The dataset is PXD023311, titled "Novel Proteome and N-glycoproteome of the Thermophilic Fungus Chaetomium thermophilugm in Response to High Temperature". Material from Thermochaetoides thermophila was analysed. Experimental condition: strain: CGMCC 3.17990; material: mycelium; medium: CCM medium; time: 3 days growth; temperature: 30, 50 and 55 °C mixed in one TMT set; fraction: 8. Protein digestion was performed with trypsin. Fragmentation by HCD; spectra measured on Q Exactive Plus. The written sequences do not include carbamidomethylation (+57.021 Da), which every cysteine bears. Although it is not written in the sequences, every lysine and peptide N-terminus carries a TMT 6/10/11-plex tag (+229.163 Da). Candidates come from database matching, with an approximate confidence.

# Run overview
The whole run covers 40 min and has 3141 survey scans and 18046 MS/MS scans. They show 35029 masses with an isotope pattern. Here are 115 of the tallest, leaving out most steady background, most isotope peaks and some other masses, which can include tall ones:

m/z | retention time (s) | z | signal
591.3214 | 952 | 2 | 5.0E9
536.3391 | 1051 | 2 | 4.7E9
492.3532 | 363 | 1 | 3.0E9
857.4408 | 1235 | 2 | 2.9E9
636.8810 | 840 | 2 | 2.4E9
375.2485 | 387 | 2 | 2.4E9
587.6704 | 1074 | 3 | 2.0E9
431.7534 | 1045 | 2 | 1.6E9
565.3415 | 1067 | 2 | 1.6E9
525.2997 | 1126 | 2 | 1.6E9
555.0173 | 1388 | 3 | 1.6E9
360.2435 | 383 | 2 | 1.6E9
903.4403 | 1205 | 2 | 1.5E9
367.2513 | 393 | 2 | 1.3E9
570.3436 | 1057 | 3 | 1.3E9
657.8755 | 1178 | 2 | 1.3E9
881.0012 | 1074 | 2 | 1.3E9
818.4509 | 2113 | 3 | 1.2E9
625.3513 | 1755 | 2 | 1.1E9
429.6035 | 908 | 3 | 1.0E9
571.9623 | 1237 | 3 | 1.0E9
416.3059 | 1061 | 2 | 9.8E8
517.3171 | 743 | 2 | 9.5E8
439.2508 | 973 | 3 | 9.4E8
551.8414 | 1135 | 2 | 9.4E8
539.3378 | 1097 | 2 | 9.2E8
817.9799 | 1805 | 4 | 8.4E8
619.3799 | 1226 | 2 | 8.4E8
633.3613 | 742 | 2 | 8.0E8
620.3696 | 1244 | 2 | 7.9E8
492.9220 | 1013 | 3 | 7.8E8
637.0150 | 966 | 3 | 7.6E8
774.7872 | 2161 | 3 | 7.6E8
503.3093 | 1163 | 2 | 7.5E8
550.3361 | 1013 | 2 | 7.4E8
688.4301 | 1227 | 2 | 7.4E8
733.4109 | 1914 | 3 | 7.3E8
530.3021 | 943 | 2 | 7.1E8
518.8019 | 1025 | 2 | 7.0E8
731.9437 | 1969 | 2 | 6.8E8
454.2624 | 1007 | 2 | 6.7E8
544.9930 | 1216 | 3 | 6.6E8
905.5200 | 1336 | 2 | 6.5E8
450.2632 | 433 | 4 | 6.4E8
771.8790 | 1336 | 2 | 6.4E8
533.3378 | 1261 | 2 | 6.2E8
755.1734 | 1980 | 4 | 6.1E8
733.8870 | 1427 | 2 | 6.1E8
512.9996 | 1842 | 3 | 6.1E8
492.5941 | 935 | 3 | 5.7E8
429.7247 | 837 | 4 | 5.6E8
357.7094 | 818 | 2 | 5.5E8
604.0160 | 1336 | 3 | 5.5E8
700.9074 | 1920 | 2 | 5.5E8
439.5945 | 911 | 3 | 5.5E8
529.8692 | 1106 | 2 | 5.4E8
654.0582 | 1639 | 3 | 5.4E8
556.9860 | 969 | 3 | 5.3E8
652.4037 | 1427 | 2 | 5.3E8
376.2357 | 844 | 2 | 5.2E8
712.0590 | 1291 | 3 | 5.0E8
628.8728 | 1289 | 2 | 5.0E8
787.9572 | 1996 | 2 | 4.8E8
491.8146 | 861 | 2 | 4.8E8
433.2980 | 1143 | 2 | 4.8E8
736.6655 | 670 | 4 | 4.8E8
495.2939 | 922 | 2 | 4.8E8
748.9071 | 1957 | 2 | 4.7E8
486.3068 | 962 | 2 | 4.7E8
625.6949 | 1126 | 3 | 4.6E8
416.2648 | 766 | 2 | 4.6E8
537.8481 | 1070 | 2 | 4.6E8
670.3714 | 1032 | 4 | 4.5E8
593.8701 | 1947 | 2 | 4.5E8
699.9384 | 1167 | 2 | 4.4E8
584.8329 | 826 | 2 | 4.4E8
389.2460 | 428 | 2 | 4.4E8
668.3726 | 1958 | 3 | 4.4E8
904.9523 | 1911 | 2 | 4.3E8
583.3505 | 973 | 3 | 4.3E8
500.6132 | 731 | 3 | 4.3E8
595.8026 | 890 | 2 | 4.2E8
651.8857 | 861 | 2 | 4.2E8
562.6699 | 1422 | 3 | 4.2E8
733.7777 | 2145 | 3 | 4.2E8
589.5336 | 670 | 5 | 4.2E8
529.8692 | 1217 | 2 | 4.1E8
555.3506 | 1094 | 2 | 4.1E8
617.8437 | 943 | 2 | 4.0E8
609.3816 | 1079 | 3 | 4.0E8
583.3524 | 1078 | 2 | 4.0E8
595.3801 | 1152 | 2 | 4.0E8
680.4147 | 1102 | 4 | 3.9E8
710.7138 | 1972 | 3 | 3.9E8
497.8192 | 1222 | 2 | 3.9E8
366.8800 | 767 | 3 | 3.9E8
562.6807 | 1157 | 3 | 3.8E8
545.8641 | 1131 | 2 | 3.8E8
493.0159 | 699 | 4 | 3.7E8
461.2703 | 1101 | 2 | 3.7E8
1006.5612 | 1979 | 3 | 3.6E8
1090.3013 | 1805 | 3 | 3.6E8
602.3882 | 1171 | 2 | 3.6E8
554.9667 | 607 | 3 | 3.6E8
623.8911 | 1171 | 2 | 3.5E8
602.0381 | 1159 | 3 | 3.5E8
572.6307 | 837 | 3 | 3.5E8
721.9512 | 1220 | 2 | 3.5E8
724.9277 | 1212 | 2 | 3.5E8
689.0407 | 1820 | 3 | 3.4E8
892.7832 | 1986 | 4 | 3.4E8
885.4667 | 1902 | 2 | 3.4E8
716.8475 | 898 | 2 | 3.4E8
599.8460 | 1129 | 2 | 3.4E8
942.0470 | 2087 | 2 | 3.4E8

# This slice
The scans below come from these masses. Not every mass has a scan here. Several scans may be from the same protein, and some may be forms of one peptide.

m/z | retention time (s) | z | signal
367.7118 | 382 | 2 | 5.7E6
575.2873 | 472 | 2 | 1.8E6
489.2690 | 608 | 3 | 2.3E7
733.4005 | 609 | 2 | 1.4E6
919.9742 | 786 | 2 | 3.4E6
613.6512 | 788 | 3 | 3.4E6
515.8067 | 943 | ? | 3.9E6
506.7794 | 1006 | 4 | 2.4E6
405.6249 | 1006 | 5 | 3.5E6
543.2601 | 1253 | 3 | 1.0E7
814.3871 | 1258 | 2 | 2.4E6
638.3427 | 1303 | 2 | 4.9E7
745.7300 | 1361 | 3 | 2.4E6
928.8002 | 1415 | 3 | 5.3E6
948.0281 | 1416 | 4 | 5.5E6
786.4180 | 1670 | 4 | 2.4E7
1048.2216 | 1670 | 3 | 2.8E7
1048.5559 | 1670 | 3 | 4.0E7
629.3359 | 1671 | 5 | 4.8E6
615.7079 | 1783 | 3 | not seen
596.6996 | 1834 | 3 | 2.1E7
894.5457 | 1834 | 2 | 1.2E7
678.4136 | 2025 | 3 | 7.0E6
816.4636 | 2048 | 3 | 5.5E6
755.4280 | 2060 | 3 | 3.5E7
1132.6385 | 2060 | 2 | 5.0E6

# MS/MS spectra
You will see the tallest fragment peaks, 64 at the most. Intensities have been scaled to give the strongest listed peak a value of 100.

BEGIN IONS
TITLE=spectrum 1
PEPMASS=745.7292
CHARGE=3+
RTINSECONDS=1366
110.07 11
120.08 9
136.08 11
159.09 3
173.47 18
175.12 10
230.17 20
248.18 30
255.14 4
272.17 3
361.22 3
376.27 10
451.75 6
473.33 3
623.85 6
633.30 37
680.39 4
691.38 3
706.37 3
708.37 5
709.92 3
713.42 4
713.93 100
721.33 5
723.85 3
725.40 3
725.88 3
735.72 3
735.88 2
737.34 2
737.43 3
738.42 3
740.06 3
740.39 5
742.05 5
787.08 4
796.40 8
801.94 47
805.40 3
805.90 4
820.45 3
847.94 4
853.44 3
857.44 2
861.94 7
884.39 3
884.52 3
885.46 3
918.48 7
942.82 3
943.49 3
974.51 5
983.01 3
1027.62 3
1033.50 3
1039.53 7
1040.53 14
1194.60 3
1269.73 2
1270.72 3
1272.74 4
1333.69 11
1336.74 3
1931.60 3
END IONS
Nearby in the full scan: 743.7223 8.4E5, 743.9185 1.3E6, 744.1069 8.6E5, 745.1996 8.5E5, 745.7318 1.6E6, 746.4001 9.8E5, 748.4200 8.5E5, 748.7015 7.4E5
Sequence: SSNDLRPYVTCSLLQPR
Conf.: 0.98
Protein: Phosphoinositide phospholipase C (CTHT_0007830, G0RYT5, Chaetomium thermophilum)
Labelled peaks:
ion	m/z
y13++	801.94
b4+	633.30
intact tag	230.17
y11+	1333.69
imm(Y)	136.08
y1+	175.12
b13++	861.94
b14++	918.48
b6++	451.75
precursor-NH3+++ isotope	740.39
y8+	974.51
y6+	713.42
y2-NH3+	255.14
b12++ isotope	805.90
b12++	805.40
b6-NH3+	885.46
y2+	272.17
precursor-NH3+++	740.06

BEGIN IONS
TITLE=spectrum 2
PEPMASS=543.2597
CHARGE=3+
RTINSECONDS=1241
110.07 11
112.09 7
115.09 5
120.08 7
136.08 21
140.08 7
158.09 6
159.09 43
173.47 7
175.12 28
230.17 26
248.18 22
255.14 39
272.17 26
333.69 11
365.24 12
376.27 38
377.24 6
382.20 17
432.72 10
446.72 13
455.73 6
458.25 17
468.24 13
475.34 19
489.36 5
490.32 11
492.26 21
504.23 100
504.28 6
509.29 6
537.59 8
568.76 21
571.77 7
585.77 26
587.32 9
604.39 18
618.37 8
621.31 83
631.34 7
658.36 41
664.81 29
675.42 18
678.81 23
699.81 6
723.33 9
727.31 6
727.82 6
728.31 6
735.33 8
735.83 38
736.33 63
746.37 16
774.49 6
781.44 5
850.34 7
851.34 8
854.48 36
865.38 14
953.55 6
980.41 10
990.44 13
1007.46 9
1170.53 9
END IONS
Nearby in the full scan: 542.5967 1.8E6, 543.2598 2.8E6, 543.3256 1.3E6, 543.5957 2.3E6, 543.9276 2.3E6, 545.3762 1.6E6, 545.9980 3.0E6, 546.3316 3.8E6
Sequence: FDRDEDYWPR
Conf.: 0.99
Protein: FAD-dependent oxidoreductase 2 FAD-binding domain-containing protein (CTHT_0020680, G0S3E1, Chaetomium thermophilum)
Labelled peaks:
ion	m/z
b6++	504.23
y4+	621.31
imm(W)	159.09
y2-NH3+	255.14
y1+	175.12
y2+	272.17
intact tag	230.17
b7++	585.77
b8++	678.81
b2+	492.26
imm(Y)	136.08
y8++	568.76
y3+	458.25
b4++	382.20
b4-NH3+	746.37
y6+	865.38
b6-NH3+	990.44
b5++	446.72
y7+	980.41
b7+	1170.53
b6+	1007.46
precursor-NH3+++	537.59
imm(R-NH3)	112.09
imm(F)	120.08
b3-NH3+	631.34
y1-NH3+	158.09
b1+	377.24

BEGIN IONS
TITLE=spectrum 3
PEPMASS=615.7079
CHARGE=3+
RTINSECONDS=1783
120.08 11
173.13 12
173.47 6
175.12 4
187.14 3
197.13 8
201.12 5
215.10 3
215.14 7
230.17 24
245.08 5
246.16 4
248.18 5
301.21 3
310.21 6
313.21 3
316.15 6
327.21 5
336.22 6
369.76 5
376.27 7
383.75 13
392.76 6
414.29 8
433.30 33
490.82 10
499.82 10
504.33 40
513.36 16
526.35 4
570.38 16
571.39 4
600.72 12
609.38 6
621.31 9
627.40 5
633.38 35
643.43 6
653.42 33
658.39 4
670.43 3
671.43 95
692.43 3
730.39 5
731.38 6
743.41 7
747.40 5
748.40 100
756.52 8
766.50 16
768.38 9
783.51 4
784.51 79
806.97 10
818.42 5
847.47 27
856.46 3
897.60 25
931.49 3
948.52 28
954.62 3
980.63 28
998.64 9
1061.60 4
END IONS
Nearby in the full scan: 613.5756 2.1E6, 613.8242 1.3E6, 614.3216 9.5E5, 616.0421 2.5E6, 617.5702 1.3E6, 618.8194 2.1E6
Sequence: not identified

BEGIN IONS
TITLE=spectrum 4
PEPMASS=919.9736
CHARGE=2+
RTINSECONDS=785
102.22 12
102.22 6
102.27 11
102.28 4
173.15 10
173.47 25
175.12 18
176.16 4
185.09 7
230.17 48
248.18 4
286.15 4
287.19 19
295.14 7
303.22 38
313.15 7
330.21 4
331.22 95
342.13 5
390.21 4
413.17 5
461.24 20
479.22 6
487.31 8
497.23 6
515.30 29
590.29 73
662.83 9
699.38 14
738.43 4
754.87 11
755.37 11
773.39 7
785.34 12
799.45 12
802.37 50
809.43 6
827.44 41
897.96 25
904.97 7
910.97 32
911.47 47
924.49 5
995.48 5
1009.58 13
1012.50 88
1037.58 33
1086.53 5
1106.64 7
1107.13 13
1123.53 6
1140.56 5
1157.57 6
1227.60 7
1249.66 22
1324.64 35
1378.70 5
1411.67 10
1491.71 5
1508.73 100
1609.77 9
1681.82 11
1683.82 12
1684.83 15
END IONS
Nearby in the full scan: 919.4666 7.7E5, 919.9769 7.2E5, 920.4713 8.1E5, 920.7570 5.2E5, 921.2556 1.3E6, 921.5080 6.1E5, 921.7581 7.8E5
Sequence: TPSPSQPIPDEASQR
Conf.: 0.99
Protein: Sec39 domain-containing protein (CTHT_0065010, G0SG47, Chaetomium thermophilum)
Labelled peaks:
ion	m/z
y14+	1508.73
b1+	331.22
y9+	1012.50
y5+	590.29
y7+	802.37
intact tag	230.17
precursor-NH3++	911.47
b6+	827.44
a1+	303.22
y12+	1324.64
b8+	1037.58
precursor-H2O++	910.97
b3+	515.30
b10+	1249.66
y4+	461.24
y1+	175.12
b5+	699.38
a8+	1009.58
y7-NH3+	785.34
a6+	799.45
y14++ isotope	755.37
y14++	754.87
y13+	1411.67
y12++	662.83
a3+	487.31
internal PSQ	313.15
y11+	1227.60
internal PS	185.09
internal PSQ-H2O	295.14
y10-NH3+	1123.53
internal PSPSQ	497.23
b6-H2O+	809.43
b7+	924.49
y14-NH3+	1491.71
b11+	1378.70
internal PDE	342.13
y9-NH3+	995.48
internal PDEA	413.17
y10+	1140.56
y3+	390.21
y2-NH3+	286.15

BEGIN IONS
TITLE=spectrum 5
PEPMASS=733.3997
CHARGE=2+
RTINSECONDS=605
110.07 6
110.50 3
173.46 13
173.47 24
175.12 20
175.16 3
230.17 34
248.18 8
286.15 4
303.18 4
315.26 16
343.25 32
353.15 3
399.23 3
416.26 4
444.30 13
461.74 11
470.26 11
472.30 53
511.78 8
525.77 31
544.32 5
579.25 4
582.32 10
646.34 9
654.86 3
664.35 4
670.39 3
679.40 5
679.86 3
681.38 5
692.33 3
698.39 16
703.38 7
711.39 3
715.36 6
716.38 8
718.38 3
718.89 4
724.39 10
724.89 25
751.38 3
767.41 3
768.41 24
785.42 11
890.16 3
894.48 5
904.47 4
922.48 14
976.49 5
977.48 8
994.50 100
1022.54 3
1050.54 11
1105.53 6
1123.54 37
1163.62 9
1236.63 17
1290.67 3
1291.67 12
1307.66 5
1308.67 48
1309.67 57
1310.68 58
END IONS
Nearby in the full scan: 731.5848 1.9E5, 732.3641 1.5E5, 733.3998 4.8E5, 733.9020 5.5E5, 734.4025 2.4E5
Sequence: LEPESHQIQR
Conf.: 0.99
Protein: N-terminal acetyltransferase-like protein (CTHT_0031530, G0S4M4, Chaetomium thermophilum)
Labelled peaks:
ion	m/z
y8+	994.50
b2+	472.30
y9+	1123.54
intact tag	230.17
b1+	343.25
b7++	525.77
precursor-NH3++	724.89
y6+	768.41
y1+	175.12
b4+	698.39
a1+	315.26
b6+	922.48
a2+	444.30
b6++	461.74
b7+	1050.54
b5+	785.42
precursor-H2O++	724.39
b8++	582.32
b8+	1163.62
b9++	646.34
y8-NH3+	977.48
y9-H2O+	1105.53
imm(H)	110.07
y8-H2O+	976.49
y4+	544.32
a6+	894.48
y5+	681.38
internal PESHQ	579.25
y2-NH3+	286.15
y3+	416.26
y2+	303.18
y5-NH3+	664.35
b6-H2O+	904.47
b5-H2O+	767.41
a4+	670.39
a7+	1022.54
y6-NH3+	751.38
y3-NH3+	399.23
internal SHQ	353.15
internal PESHQI	692.33

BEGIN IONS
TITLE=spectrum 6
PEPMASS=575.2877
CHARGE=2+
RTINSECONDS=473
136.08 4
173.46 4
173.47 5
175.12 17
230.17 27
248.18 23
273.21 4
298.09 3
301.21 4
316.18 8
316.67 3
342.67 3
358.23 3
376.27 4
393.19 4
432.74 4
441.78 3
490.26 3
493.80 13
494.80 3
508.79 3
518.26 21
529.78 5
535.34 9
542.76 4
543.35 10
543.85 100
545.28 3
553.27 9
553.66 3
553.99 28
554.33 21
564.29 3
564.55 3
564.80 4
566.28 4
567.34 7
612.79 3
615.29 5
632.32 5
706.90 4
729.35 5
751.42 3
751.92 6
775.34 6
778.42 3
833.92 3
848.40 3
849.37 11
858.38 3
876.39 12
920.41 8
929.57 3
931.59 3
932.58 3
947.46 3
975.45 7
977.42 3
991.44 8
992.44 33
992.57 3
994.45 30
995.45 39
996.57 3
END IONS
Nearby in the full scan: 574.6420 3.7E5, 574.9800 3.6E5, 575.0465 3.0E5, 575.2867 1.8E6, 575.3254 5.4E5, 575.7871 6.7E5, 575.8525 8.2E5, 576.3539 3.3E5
Sequence: AGCPCTVR
Conf.: 0.99
Protein: Sec39 domain-containing protein (CTHT_0065010, G0SG47, Chaetomium thermophilum)
Labelled peaks:
ion	m/z
intact tag	230.17
b3+	518.26
y1+	175.12
b6+	876.39
y7+	849.37
b7+	975.45
b5+	775.34
y5+	632.32
y5-NH3+	615.29
b1+	301.21
a1+	273.21
precursor-H2O++	566.28
a3+	490.26
a6+	848.40
b6-H2O+	858.38
b2+	358.23
a7+	947.46

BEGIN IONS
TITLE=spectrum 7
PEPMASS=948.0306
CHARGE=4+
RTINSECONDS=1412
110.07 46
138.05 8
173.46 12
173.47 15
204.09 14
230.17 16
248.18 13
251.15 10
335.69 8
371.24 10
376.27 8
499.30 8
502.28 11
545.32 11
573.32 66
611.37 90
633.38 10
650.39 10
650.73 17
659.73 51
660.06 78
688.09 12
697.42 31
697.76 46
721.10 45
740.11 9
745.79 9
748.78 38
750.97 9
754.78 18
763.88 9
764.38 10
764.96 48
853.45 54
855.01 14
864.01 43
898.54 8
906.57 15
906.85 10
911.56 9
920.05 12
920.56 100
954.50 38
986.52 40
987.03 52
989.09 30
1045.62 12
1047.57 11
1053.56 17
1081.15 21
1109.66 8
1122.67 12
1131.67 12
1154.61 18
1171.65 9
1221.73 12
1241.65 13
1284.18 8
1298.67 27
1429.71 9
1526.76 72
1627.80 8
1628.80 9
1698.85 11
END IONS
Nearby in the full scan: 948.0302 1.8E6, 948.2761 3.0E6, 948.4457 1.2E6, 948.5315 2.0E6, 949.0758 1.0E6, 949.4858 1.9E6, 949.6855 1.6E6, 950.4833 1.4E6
Sequence: GTNAPPPKPPLPTLHLATPMGSTVTPQEQPVR picked at isotope +1
Conf.: 0.99
Protein: Protein kinase domain-containing protein (CTHT_0070670, G0SHN5, Chaetomium thermophilum)
Labelled peaks:
ion	m/z
b14++	920.56
b8++	611.37
b15+++ isotope	660.06
y14+	1526.76
b4+	573.32
y7+	853.45
b15+++	659.73
b11++	764.96
b16+++ isotope	697.76
imm(H)	110.07
b17+++	721.10
b13++	864.01
y8+	954.50
b16+++	697.42
b15++	989.09
y12+	1298.67
b17++	1081.15
b18+++	754.78
y10+	1154.61
y9+	1053.56
intact tag	230.17
b13-H2O++	855.01
y11+	1241.65
b18-H2O++	1122.67
b8+	1221.73
b18++	1131.67
a4+	545.32
y16+	1698.85
b3+	502.28
y3+	371.24
y14++ isotope	764.38
internal LH	251.15
y15+ isotope	1628.80
y14++	763.88
y13+	1429.71
y4+	499.30
y15+	1627.80
y24++	1284.18

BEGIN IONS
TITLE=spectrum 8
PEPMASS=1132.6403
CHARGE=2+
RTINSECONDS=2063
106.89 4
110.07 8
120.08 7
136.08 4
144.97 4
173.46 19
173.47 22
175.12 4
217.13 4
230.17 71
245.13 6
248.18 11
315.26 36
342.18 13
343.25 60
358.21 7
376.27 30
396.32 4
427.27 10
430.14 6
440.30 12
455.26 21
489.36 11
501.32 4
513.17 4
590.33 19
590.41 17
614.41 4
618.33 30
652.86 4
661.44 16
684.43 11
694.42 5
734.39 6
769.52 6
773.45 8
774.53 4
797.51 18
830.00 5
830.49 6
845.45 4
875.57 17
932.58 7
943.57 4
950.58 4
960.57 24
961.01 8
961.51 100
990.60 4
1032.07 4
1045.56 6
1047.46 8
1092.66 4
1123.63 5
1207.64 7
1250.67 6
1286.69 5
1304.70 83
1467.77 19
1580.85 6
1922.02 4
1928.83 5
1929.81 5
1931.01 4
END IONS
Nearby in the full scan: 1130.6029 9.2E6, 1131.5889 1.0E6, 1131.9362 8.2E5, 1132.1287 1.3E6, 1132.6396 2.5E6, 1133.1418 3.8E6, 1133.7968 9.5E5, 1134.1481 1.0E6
Sequence: LPPFLYPGCDTLATLK
Conf.: 0.99
Protein: FAD-dependent oxidoreductase 2 FAD-binding domain-containing protein (CTHT_0020680, G0S3E1, Chaetomium thermophilum)
Labelled peaks:
ion	m/z
y15++	961.51
y10+	1304.70
intact tag	230.17
b1+	343.25
a1+	315.26
internal PPFLY	618.33
y1+	376.27
b6+	960.57
internal PPFL	455.26
y11+	1467.77
b5+	797.51
y6+	875.57
y3+	590.41
y4+	661.44
internal PPF	342.18
b2+	440.30
b4+	684.43
y2+	489.36
a6+	932.58
imm(F)	120.08
internal PFL	358.21
y9+	1207.64
y11++	734.39
a5+	769.52
internal PF	245.13
y12+	1580.85
internal PGCD	430.14
y10-H2O+	1286.69
precursor-H2O++	1123.63
internal PF-CO	217.13
y10++	652.86
y15+	1922.02
imm(Y)	136.08
y7+	990.60
y5+	774.53

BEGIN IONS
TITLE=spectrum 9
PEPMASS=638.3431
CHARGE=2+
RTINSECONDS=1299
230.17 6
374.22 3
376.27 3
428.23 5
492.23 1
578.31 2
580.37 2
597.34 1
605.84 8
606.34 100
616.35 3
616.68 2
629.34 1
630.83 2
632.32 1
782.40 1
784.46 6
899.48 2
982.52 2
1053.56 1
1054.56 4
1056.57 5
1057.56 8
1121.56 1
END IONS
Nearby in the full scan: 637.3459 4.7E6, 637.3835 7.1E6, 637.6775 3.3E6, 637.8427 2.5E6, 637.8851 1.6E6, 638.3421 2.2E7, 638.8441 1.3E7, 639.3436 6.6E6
Sequence: M[Oxidation]DGFGFK
Conf.: 0.90
Protein: Eukaryotic translation initiation factor 3 subunit G (TIF35, G0S5V8, Chaetomium thermophilum)
Labelled peaks:
ion	m/z
precursor-CH4SO++	606.34
intact tag	230.17
y5+	784.46
b2-CH4SO+	428.23
y1+	376.27
y6+	899.48
y3+	580.37
b2+	492.23
b4-CH4SO+	632.32
precursor-H2O++	629.34

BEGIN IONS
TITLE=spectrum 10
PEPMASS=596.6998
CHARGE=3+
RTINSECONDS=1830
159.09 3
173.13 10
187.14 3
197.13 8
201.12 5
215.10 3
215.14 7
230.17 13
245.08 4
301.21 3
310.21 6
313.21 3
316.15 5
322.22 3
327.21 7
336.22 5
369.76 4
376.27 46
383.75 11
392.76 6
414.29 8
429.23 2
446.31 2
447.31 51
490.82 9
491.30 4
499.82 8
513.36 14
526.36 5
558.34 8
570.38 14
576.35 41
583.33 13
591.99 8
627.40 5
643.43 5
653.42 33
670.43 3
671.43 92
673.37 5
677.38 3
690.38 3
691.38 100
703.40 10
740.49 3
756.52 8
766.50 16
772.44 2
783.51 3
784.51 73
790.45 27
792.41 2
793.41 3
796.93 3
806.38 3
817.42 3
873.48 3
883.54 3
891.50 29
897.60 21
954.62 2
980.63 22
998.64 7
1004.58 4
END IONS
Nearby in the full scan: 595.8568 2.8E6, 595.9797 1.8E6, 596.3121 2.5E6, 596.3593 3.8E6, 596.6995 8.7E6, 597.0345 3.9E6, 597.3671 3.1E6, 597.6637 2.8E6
Sequence: ALVGTILTVDEAK
Conf.: 0.99
Protein: quinol--cytochrome-c reductase (CTHT_0059510, G0SES2, Chaetomium thermophilum)
Labelled peaks:
ion	m/z
y4+	691.38
b5+	671.43
b6+	784.51
y2+	447.31
y1+	376.27
y3+	576.35
b5-H2O+	653.42
y6+	891.50
y5+	790.45
b8-H2O+	980.63
b7+	897.60
b6-H2O+	766.50
b3+	513.36
b4+	570.38
intact tag	230.17
internal TV-CO	173.13
b2+	414.29
a6+	756.52
y3-H2O+	558.34
internal TI-H2O	197.13
b8+	998.64
internal TI	215.14
a5+	643.43
internal TV	201.12
y4-H2O+	673.37
internal TVD	316.15
internal DE	245.08
y7+	1004.58
internal VD	215.10
b1+	301.21
y6-H2O+	873.48
internal TI-CO	187.14
y5-H2O+	772.44
internal LTVD	429.23

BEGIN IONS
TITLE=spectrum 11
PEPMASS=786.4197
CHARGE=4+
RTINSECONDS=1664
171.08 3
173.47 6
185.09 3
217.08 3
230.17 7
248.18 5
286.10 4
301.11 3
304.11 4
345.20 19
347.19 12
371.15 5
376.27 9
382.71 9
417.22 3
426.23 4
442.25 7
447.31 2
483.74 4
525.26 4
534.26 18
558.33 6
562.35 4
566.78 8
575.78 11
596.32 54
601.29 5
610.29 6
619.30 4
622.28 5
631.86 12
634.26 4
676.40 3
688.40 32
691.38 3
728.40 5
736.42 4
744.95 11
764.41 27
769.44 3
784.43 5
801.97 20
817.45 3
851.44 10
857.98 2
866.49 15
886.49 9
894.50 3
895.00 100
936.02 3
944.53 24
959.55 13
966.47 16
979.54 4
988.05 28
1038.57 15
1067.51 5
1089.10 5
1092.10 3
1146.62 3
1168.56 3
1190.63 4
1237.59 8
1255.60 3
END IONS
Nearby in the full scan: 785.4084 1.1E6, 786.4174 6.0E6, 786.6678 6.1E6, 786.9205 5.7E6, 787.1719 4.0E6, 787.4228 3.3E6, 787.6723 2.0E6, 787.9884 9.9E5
Sequence: DPPGPASDTTSVGENIIFRPSVNWK
Conf.: 0.99
Protein: Eukaryotic translation initiation factor 3 subunit G (TIF35, G0S5V8, Chaetomium thermophilum)
Labelled peaks:
ion	m/z
y13++	895.00
b4+	596.32
y9++	688.40
y15++	988.05
b6+	764.41
y14++	944.53
y11++	801.97
b1+	345.20
b8+	966.47
y12++	866.49
y16++	1038.57
y6+	959.55
y8++	631.86
y10++	744.95
b7+	851.44
y13-NH3++	886.49
y1+	376.27
b11-H2O+	1237.59
intact tag	230.17
b2+	442.25
y7++	558.33
internal PASD	371.15
b9+	1067.51
y17++	1089.10
a6+	736.42
internal SDT-H2O	286.10
y2+	562.35
y15-NH3++	979.54
internal SDT	304.11
y18++	1146.62
y3+	676.40
y14-NH3++	936.02
internal DT	217.08
internal PS	185.09
b10+	1168.56
internal GEN	301.11
b11+	1255.60
y12-NH3++	857.98

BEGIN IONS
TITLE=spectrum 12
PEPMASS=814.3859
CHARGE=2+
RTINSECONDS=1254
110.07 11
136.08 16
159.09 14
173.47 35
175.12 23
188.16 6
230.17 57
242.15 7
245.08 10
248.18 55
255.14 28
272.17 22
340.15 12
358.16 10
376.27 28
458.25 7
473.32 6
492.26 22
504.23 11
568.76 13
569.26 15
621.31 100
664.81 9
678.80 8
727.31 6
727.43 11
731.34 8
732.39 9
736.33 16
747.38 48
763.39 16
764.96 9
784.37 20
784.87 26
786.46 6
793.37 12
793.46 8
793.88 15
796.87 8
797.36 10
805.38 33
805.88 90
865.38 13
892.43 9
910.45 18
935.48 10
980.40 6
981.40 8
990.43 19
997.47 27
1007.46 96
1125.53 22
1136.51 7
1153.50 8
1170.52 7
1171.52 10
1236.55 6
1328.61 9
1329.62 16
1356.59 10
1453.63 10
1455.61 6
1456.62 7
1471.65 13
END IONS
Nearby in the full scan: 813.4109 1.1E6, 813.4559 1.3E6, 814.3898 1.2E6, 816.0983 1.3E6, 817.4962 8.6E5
The same neutral mass as scan 2, at another charge and at about the same time. Shared peaks include scan 2's b8++, y1+, y2+, y3+, y4+, y6+, y7+ and y8++.
Sequence: FDRDEDYWPR
Conf.: 0.99
Protein: FAD-dependent oxidoreductase 2 FAD-binding domain-containing protein (CTHT_0020680, G0S3E1, Chaetomium thermophilum)
Labelled peaks:
ion	m/z
y4+	621.31
b6+	1007.46
precursor-NH3++	805.88
intact tag	230.17
precursor-H2O++	805.38
y2-NH3+	255.14
y1+	175.12
y2+	272.17
b2+	492.26
b6-NH3+	990.43
b4+	763.39
imm(Y)	136.08
y5+	736.33
y8++ isotope	569.26
imm(W)	159.09
y8++	568.76
y6+	865.38
b6++	504.23
internal DE	245.08
b7+ isotope	1171.52
b8+	1356.59
a8+	1328.61
b5+	892.43
b8++	678.80
b7-NH3+	1153.50
y3+	458.25
b7+	1170.52
y8+	1136.51
y7+	980.40

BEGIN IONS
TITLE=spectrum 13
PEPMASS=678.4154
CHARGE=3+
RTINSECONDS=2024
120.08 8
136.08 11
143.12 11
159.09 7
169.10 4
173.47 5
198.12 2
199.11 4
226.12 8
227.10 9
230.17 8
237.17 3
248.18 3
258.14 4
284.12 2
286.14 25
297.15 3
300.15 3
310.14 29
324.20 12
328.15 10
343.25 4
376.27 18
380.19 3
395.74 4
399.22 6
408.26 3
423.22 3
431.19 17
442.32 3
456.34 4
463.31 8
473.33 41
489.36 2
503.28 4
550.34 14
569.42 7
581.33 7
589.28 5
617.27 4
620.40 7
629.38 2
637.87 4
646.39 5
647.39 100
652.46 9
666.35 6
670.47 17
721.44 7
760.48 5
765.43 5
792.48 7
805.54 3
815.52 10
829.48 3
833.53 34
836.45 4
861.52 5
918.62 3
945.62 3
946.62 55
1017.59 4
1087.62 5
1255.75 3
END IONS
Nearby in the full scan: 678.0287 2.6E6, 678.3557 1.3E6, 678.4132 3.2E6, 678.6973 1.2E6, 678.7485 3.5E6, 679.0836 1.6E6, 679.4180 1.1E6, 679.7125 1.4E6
Sequence: ILLTYLPETLPSSK
Conf.: 0.99
Protein: Sec39 domain-containing protein (CTHT_0065010, G0SG47, Chaetomium thermophilum)
Labelled peaks:
ion	m/z
y4+	647.39
b6+	946.62
b5+	833.53
internal PET-H2O	310.14
y1+	376.27
b4+	670.47
y3+	550.34
y4++	324.20
imm(Y)	136.08
b5-H2O+	815.52
internal PET	328.15
internal PE	227.10
b4-H2O+	652.46
intact tag	230.17
y2+	463.31
b3+	569.42
internal TLPS	399.22
y8+	1087.62
y6+	861.52
y5+	760.48
internal PE-CO	199.11
b1+	343.25
b2+	456.34
a6+	918.62
a5+	805.54
b9-H2O+	1255.75
y4-H2O+	629.38

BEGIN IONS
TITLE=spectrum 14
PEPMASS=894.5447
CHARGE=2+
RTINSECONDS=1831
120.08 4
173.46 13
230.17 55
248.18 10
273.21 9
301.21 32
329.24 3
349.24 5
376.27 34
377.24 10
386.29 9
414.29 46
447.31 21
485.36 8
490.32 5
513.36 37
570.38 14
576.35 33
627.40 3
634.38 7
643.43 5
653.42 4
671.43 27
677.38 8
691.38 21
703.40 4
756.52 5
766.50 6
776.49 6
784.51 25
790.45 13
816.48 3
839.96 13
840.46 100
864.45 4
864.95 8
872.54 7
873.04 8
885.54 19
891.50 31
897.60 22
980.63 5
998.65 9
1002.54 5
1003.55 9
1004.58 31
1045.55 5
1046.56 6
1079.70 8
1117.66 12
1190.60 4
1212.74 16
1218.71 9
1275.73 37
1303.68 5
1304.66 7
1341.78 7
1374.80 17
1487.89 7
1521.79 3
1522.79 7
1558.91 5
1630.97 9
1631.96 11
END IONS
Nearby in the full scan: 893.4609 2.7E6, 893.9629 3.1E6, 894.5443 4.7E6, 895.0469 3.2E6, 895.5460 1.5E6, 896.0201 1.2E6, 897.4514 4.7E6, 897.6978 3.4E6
Same neutral mass as scan 10, in a different charge state and at about the same time. The peaks in common include scan 10's b8+, y1+, y2+, y3+, y4+, y5+, y6+ and y7+.
Sequence: ALVGTILTVDEAK
Conf.: 0.99
Protein: quinol--cytochrome-c reductase (CTHT_0059510, G0SES2, Chaetomium thermophilum)
Labelled peaks:
ion	m/z
intact tag	230.17
b2+	414.29
b3+	513.36
y10+	1275.73
y1+	376.27
y3+	576.35
b1+	301.21
y7+	1004.58
y6+	891.50
b5+	671.43
b6+	784.51
b7+	897.60
y2+	447.31
y4+	691.38
precursor-H2O++	885.54
y11+	1374.80
b10+	1212.74
b4+	570.38
y5+	790.45
y8+	1117.66
y9+	1218.71
a2+	386.29
b8+	998.65
a1+	273.21
b9-H2O+	1079.70
a3+	485.36
b11+	1341.78
y12+	1487.89
b6-H2O+	766.50
a6+	756.52
b8-H2O+	980.63
a5+	643.43
b5-H2O+	653.42

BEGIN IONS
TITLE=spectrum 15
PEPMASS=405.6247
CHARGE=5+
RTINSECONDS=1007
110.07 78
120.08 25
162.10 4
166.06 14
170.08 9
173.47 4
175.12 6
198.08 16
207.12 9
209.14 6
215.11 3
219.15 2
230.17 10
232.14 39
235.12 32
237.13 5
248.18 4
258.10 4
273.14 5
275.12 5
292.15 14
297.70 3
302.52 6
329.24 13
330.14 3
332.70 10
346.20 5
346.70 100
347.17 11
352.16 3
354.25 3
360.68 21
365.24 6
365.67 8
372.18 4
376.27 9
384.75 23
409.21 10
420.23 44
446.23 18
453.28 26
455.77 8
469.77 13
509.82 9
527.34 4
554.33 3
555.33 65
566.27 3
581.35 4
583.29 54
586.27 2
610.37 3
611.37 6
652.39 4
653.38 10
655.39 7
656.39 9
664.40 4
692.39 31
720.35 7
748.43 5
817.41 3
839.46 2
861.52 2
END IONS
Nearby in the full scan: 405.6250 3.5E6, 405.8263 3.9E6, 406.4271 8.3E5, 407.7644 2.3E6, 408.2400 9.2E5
Sequence: VPEHFVIGVPHHVDGR
Conf.: 0.99
Protein: FAD-dependent oxidoreductase 2 FAD-binding domain-containing protein (CTHT_0020680, G0S3E1, Chaetomium thermophilum)
Labelled peaks:
ion	m/z
b4++	346.70
imm(H)	110.07
b3+	555.33
y5+	583.29
b5++	420.23
y2+	232.14
internal PH	235.12
b4+	692.39
imm(F)	120.08
y6++	360.68
y4+	446.23
y5++	292.15
b1+	329.24
b6++	469.77
y3+	347.17
y7++	409.21
intact tag	230.17
internal PH-CO	207.12
y6+	720.35
y1+	175.12
internal HV-CO	209.14
internal HH	275.12
internal HV	237.13
y7+++	273.14
internal PHH	372.18
a4+	664.40
a3+	527.34
y5-NH3+	566.27
y2-NH3+	215.11
internal HVD	352.16
y3-NH3+	330.14
y7+	817.41
b5+	839.46
internal PHHVD	586.27

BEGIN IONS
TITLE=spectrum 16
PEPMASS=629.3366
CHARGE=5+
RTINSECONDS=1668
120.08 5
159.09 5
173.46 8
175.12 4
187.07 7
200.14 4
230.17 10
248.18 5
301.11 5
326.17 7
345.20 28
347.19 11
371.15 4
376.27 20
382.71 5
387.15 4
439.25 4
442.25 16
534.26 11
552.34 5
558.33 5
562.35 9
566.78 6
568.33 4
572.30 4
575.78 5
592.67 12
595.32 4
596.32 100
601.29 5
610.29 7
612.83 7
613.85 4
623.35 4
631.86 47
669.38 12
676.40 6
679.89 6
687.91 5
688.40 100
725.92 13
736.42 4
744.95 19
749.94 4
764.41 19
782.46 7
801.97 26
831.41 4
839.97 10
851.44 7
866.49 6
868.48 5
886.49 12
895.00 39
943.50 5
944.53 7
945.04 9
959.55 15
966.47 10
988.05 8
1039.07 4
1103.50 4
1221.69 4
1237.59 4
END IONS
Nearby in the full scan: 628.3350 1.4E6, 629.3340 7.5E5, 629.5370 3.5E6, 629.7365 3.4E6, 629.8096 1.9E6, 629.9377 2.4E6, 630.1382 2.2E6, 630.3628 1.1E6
The same neutral mass as scan 11, in a different charge state and at about the same time. The peaks in common include that scan's y8++, y9++, y10++, y11++, y12++, y13++, y14++ and y15++.
Sequence: DPPGPASDTTSVGENIIFRPSVNWK
Conf.: 0.99
Protein: Eukaryotic translation initiation factor 3 subunit G (TIF35, G0S5V8, Chaetomium thermophilum)
Labelled peaks:
ion	m/z
y9++	688.40
b4+	596.32
y8++	631.86
y13++	895.00
b1+	345.20
y11++	801.97
y1+	376.27
b6+	764.41
y10++	744.95
b2+	442.25
y6+	959.55
y13-NH3++	886.49
intact tag	230.17
b8+	966.47
y2+	562.35
y14++ isotope	945.04
y15++	988.05
internal GE	187.07
b7+	851.44
y14++	944.53
y3+	676.40
y12++	866.49
y9-NH3++	679.89
imm(W)	159.09
imm(F)	120.08
internal GEN	301.11
y7++	558.33
a6+	736.42
b11-H2O+	1237.59
a4+	568.33
y8-NH3++	623.35
internal PASD	371.15

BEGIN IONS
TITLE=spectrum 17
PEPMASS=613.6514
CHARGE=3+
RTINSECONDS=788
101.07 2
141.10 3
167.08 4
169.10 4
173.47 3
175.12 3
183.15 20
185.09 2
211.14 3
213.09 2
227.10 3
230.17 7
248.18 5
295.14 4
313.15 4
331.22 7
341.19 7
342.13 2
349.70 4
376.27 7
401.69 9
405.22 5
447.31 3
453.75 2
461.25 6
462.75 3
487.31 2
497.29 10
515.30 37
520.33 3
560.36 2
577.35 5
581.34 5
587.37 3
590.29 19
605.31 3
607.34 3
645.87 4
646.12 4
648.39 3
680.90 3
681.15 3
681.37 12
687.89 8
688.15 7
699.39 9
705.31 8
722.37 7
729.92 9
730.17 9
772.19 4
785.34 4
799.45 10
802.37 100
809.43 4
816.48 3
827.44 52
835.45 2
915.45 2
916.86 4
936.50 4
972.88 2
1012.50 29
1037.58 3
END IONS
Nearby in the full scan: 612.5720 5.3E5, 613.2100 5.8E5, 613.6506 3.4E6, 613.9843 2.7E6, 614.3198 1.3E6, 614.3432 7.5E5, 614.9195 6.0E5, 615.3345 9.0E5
The same neutral mass as scan 4, at another charge and at about the same time. Shared peaks include that scan's b5+, b6+, b8+, y1+, y4+, y5+, y7+ and y9+.
Sequence: TPSPSQPIPDEASQR
Conf.: 0.99
Protein: Sec39 domain-containing protein (CTHT_0065010, G0SG47, Chaetomium thermophilum)
Labelled peaks:
ion	m/z
y7+	802.37
b6+	827.44
b3+	515.30
y9+	1012.50
internal PI-CO	183.15
y5+	590.29
b5-H2O+	681.37
a6+	799.45
b3-H2O+	497.29
b5+	699.39
y7++	401.69
y6+	705.31
b1+	331.22
intact tag	230.17
y4+	461.25
internal PSQ-H2O	295.14
b6-H2O+	809.43
internal PS-H2O	167.08
internal PSQ	313.15
y7-NH3+	785.34
y1+	175.12
b8+	1037.58
internal PI	211.14
imm(Q)	101.07
a3+	487.31
internal PS	185.09
y8+	915.45
internal PD	213.09
internal PDE	342.13

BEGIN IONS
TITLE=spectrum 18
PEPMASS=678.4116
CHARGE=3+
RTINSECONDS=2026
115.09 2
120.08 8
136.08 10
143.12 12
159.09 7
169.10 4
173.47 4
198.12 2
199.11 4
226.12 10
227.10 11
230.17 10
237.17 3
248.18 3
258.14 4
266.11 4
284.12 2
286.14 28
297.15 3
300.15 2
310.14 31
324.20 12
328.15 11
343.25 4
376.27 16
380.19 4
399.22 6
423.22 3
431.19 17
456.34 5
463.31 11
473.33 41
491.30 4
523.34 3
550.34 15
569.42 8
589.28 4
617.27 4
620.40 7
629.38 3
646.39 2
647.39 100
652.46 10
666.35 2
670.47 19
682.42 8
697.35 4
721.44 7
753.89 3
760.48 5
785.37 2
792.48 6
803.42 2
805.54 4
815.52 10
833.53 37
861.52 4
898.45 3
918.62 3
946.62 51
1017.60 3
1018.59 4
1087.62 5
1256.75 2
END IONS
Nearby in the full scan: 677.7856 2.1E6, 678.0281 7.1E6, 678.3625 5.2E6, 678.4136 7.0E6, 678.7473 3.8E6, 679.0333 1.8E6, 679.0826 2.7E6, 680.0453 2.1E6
Same precursor as scan 13 and at about the same time. Recurring here: scan 13's y1+, y2+, y3+, y4+, y4++, y5+, y6+ and y8+.
Sequence: ILLTYLPETLPSSK
Conf.: 0.99
Protein: Sec39 domain-containing protein (CTHT_0065010, G0SG47, Chaetomium thermophilum)
Labelled peaks:
ion	m/z
y4+	647.39
b6+	946.62
b5+	833.53
internal PET-H2O	310.14
b4+	670.47
y1+	376.27
y3+	550.34
y4++	324.20
internal PET	328.15
internal PE	227.10
y2+	463.31
b5-H2O+	815.52
imm(Y)	136.08
b4-H2O+	652.46
intact tag	230.17
b3+	569.42
internal TLPS	399.22
y8+	1087.62
b2+	456.34
y5+	760.48
internal PE-CO	199.11
y6+	861.52
a5+	805.54
b1+	343.25
a6+	918.62
y4-H2O+	629.38

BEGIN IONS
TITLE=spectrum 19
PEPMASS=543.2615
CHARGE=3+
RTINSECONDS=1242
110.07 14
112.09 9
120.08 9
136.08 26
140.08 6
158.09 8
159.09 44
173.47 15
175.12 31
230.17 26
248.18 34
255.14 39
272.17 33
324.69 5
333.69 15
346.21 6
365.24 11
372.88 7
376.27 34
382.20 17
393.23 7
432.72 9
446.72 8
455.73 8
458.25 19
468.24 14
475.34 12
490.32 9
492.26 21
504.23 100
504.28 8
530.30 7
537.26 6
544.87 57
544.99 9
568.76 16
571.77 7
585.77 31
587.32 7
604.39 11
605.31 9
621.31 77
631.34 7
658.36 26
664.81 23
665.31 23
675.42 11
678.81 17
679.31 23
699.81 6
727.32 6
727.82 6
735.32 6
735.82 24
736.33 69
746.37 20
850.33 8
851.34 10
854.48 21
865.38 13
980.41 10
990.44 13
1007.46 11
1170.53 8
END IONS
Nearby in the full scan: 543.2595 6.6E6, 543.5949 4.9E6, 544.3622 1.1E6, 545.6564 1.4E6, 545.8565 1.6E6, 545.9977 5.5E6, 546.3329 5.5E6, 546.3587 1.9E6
Same precursor as scan 2 and at about the same time. The peaks in common include that scan's b8++, y1+, y2+, y3+, y4+, y6+, y7+ and y8++.
Sequence: FDRDEDYWPR
Conf.: 0.99
Protein: FAD-dependent oxidoreductase 2 FAD-binding domain-containing protein (CTHT_0020680, G0S3E1, Chaetomium thermophilum)
Labelled peaks:
ion	m/z
b6++	504.23
y4+	621.31
imm(W)	159.09
y2-NH3+	255.14
y2+	272.17
y1+	175.12
b7++	585.77
intact tag	230.17
imm(Y)	136.08
b8++ isotope	679.31
b2+	492.26
b4-NH3+	746.37
y3+	458.25
b4++	382.20
b8++	678.81
y8++	568.76
b6-NH3+	990.44
y6+	865.38
b6+	1007.46
y7+	980.41
imm(R-NH3)	112.09
imm(F)	120.08
b7+	1170.53
b5++	446.72
y1-NH3+	158.09
b3-NH3+	631.34
precursor-H2O+++	537.26
b3++	324.69

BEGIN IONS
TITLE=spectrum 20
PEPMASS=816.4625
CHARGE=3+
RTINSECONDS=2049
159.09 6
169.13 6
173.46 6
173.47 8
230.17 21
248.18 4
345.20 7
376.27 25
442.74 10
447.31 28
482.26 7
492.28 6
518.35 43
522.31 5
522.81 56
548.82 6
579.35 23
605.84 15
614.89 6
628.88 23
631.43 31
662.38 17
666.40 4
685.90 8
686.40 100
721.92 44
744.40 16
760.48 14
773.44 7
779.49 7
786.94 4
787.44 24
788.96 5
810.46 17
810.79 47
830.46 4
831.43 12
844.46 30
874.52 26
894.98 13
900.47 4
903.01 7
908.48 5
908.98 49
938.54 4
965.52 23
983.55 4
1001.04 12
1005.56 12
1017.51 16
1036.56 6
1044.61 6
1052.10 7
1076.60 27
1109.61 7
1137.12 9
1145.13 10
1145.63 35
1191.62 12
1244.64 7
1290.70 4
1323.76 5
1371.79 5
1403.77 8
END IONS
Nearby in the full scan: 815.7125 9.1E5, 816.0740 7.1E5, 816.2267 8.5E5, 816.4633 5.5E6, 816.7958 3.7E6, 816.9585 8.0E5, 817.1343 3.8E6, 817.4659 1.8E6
Sequence: DNLKDLVDAMNELAAK
Conf.: 0.99
Protein: FAD-dependent oxidoreductase 2 FAD-binding domain-containing protein (CTHT_0020680, G0S3E1, Chaetomium thermophilum)
Labelled peaks:
ion	m/z
b8++	686.40
b5++	522.81
b12++	908.98
precursor-NH3+++	810.79
b9++	721.92
y3+	518.35
y4+	631.43
b11++	844.46
y2+	447.31
y8+	1076.60
y6+	874.52
y1+	376.27
b10++	787.44
b13++	965.52
b7++	628.88
b6++	579.35
intact tag	230.17
precursor-H2O+++	810.46
y5+	760.48
y9+	1191.62
b14++	1001.04
y7+	1005.56
y11+	1403.77
y15++	1052.10
b1+	345.20
b5+	1044.61
b15++	1036.56
b8+	1371.79
y10+	1290.70
b12-NH3++	900.47
y13++	938.54

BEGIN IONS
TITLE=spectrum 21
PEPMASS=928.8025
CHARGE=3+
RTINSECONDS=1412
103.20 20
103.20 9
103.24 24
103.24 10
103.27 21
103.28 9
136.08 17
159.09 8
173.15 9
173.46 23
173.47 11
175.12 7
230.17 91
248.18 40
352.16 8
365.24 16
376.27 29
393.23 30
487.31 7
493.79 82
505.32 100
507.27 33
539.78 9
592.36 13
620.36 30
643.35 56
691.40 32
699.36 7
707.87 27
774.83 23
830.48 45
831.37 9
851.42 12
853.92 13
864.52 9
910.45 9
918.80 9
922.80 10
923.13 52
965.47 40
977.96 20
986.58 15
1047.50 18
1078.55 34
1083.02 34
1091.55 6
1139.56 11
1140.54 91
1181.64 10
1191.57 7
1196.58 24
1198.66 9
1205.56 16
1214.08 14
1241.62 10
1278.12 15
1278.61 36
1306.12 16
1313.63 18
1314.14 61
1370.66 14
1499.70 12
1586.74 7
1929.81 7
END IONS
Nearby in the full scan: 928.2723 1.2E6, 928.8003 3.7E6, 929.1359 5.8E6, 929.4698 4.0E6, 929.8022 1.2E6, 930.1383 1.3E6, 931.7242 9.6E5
Sequence: YNLACNIYEESPDRPLDEK
Conf.: 0.99
Protein: Sec39 domain-containing protein (CTHT_0065010, G0SG47, Chaetomium thermophilum)
Labelled peaks:
ion	m/z
y2+	505.32
b17++	1140.54
intact tag	230.17
y6++	493.79
y9++	643.35
precursor-NH3+++	923.13
y5+	830.48
b6+	965.47
b16++	1083.02
b7+	1078.55
b2+	507.27
b4+	691.40
b1+	393.23
b3+	620.36
y1+	376.27
y10++	707.87
y18++	1196.58
b14++	977.96
y15++	1047.50
imm(Y)	136.08
a1+	365.24
y6+	986.58
b9+	1370.66
y12++	853.92
a3+	592.36
b5+	851.42
b10+	1499.70
y17++	1139.56
precursor-H2O+++	922.80
b8+	1241.62
y8-NH3+	1181.64
y8+	1198.66
b11+	1586.74
y10-NH3++	699.36
y2-H2O+	487.31

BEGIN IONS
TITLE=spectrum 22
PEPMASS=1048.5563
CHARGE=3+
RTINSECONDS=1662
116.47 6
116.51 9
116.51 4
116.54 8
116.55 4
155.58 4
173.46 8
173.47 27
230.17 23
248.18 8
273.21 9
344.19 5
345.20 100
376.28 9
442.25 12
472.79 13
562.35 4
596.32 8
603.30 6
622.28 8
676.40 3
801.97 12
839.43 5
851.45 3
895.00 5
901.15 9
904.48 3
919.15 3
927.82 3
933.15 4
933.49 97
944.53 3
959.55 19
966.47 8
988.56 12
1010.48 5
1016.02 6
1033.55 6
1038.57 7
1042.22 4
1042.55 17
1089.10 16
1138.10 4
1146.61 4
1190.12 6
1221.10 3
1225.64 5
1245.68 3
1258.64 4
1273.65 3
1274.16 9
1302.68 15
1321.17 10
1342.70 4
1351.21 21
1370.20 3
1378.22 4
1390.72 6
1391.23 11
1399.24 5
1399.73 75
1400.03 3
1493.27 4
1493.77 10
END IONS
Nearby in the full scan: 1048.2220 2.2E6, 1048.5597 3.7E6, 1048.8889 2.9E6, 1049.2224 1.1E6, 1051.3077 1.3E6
Sequence: DPPGPASDTTSVGENIIFRPSVNWK picked at isotope +1
Conf.: 0.99
Protein: Eukaryotic translation initiation factor 3 subunit G (TIF35, G0S5V8, Chaetomium thermophilum)
Labelled peaks:
ion	m/z
b1+	345.20
y24+++	933.49
y24++	1399.73
intact tag	230.17
y23++	1351.21
y6+	959.55
precursor-NH3+++	1042.55
y17++	1089.10
y22++	1302.68
b2+	442.25
y11++	801.97
y24-NH3++	1391.23
y23+++	901.15
y21++	1274.16
y1+	376.28
b4+	596.32
b8+	966.47
y16++	1038.57
y19++	1190.12
y24-H2O++	1390.72
y13++	895.00
y20++	1225.64
y2+	562.35
y18-NH3++	1138.10
precursor-H2O+++	1042.22
y23-NH3++	1342.70
y18++	1146.61
y14++	944.53
y3+	676.40
b7+	851.45
y8-NH3+	1245.68

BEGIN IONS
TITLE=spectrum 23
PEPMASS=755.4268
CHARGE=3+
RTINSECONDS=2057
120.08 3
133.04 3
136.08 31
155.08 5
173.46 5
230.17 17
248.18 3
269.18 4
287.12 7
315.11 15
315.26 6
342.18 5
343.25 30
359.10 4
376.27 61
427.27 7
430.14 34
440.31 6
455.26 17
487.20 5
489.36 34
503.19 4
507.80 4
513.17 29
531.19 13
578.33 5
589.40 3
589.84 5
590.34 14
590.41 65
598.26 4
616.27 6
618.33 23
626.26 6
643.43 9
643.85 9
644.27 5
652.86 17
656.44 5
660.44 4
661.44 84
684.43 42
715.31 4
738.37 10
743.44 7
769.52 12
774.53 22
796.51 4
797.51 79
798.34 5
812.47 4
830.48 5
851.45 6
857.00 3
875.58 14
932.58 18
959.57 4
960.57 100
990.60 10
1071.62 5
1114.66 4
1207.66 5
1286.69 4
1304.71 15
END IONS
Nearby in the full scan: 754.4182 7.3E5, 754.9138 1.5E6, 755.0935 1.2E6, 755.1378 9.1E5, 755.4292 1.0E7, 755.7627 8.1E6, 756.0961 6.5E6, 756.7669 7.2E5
Same neutral mass as scan 8, in a different charge state and at about the same time. The peaks in common include scan 8's y3+, y4+, y5+, y6+, y7+, y9+, y10+ and y10++.
Sequence: LPPFLYPGCDTLATLK
Conf.: 0.99
Protein: FAD-dependent oxidoreductase 2 FAD-binding domain-containing protein (CTHT_0020680, G0S3E1, Chaetomium thermophilum)
Labelled peaks:
ion	m/z
b6+	960.57
y4+	661.44
b5+	797.51
y3+	590.41
y1+	376.27
b4+	684.43
internal PGCD	430.14
y2+	489.36
imm(Y)	136.08
b1+	343.25
internal PPFLY	618.33
y5+	774.53
a6+	932.58
y10++	652.86
internal PPFL	455.26
intact tag	230.17
internal PGC	315.11
y10+	1304.71
y6+	875.58
internal PGCDT	531.19
a5+	769.52
y7+	990.60
y4-H2O+	643.43
y10-H2O++	643.85
b2+	440.31
a1+	315.26
y9+	1207.66
internal PGCDTL	644.27
internal PPF	342.18
a4+	656.44
internal PG	155.08
b8+	1114.66
y10-H2O+	1286.69
imm(F)	120.08
imm(C(cam))	133.04

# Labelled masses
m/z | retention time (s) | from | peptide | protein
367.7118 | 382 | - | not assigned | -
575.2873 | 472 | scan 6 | AGCPCTVR | Sec39 domain-containing protein (G0SG47)
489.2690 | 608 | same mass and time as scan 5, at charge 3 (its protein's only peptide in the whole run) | LEPESHQIQR | N-terminal acetyltransferase-like protein (G0S4M4) (rests on one peptide)
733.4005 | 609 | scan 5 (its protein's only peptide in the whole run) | LEPESHQIQR | N-terminal acetyltransferase-like protein (G0S4M4) (rests on one peptide)
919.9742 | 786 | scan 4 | TPSPSQPIPDEASQR | Sec39 domain-containing protein (G0SG47)
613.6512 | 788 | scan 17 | TPSPSQPIPDEASQR | Sec39 domain-containing protein (G0SG47)
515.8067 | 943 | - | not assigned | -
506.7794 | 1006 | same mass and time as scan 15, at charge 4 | VPEHFVIGVPHHVDGR | FAD-dependent oxidoreductase 2 FAD-binding domain-containing protein (G0S3E1)
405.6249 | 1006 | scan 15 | VPEHFVIGVPHHVDGR | FAD-dependent oxidoreductase 2 FAD-binding domain-containing protein (G0S3E1)
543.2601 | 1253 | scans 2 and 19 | FDRDEDYWPR | FAD-dependent oxidoreductase 2 FAD-binding domain-containing protein (G0S3E1)
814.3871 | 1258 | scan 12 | FDRDEDYWPR | FAD-dependent oxidoreductase 2 FAD-binding domain-containing protein (G0S3E1)
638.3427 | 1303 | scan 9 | M[Oxidation]DGFGFK | TIF35
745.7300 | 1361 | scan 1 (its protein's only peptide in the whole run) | SSNDLRPYVTCSLLQPR | Phosphoinositide phospholipase C (G0RYT5) (rests on one peptide)
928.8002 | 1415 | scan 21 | YNLACNIYEESPDRPLDEK | Sec39 domain-containing protein (G0SG47)
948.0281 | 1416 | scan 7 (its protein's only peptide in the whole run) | GTNAPPPKPPLPTLHLATPMGSTVTPQEQPVR picked at isotope +1 | Protein kinase domain-containing protein (G0SHN5) (rests on one peptide)
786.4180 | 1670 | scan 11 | DPPGPASDTTSVGENIIFRPSVNWK | TIF35
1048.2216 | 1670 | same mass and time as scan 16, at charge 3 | DPPGPASDTTSVGENIIFRPSVNWK | TIF35
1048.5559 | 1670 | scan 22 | DPPGPASDTTSVGENIIFRPSVNWK picked at isotope +1 | TIF35
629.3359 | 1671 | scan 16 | DPPGPASDTTSVGENIIFRPSVNWK | TIF35
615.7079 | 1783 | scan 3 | not assigned | -
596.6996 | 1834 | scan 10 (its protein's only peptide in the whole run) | ALVGTILTVDEAK | quinol--cytochrome-c reductase (G0SES2) (rests on one peptide)
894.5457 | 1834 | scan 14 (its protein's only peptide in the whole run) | ALVGTILTVDEAK | quinol--cytochrome-c reductase (G0SES2) (rests on one peptide)
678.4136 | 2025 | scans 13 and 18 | ILLTYLPETLPSSK | Sec39 domain-containing protein (G0SG47)
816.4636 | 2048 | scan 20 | DNLKDLVDAMNELAAK | FAD-dependent oxidoreductase 2 FAD-binding domain-containing protein (G0S3E1)
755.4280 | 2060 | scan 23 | LPPFLYPGCDTLATLK | FAD-dependent oxidoreductase 2 FAD-binding domain-containing protein (G0S3E1)
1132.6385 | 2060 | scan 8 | LPPFLYPGCDTLATLK | FAD-dependent oxidoreductase 2 FAD-binding domain-containing protein (G0S3E1)

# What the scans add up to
- Scans 2, 8, 12, 15, 19, 20 and 23: 4 peptides of FAD-dependent oxidoreductase 2 FAD-binding domain-containing protein (CTHT_0020680, G0S3E1, Chaetomium thermophilum). These scans cover residues 87-96, 251-266, 321-336 and 406-421 of its 570 residues.
- Scans 4, 6, 13, 17, 18 and 21: 4 peptides of Sec39 domain-containing protein (CTHT_0065010, G0SG47, Chaetomium thermophilum). These scans cover residues 44-57, 327-334, 423-441 and 564-578 of its 872 residues.
- Scans 9, 11, 16 and 22: 2 peptides of Eukaryotic translation initiation factor 3 subunit G (TIF35, G0S5V8, Chaetomium thermophilum). These scans cover residues 83-107 and 270-276 of its 289 residues.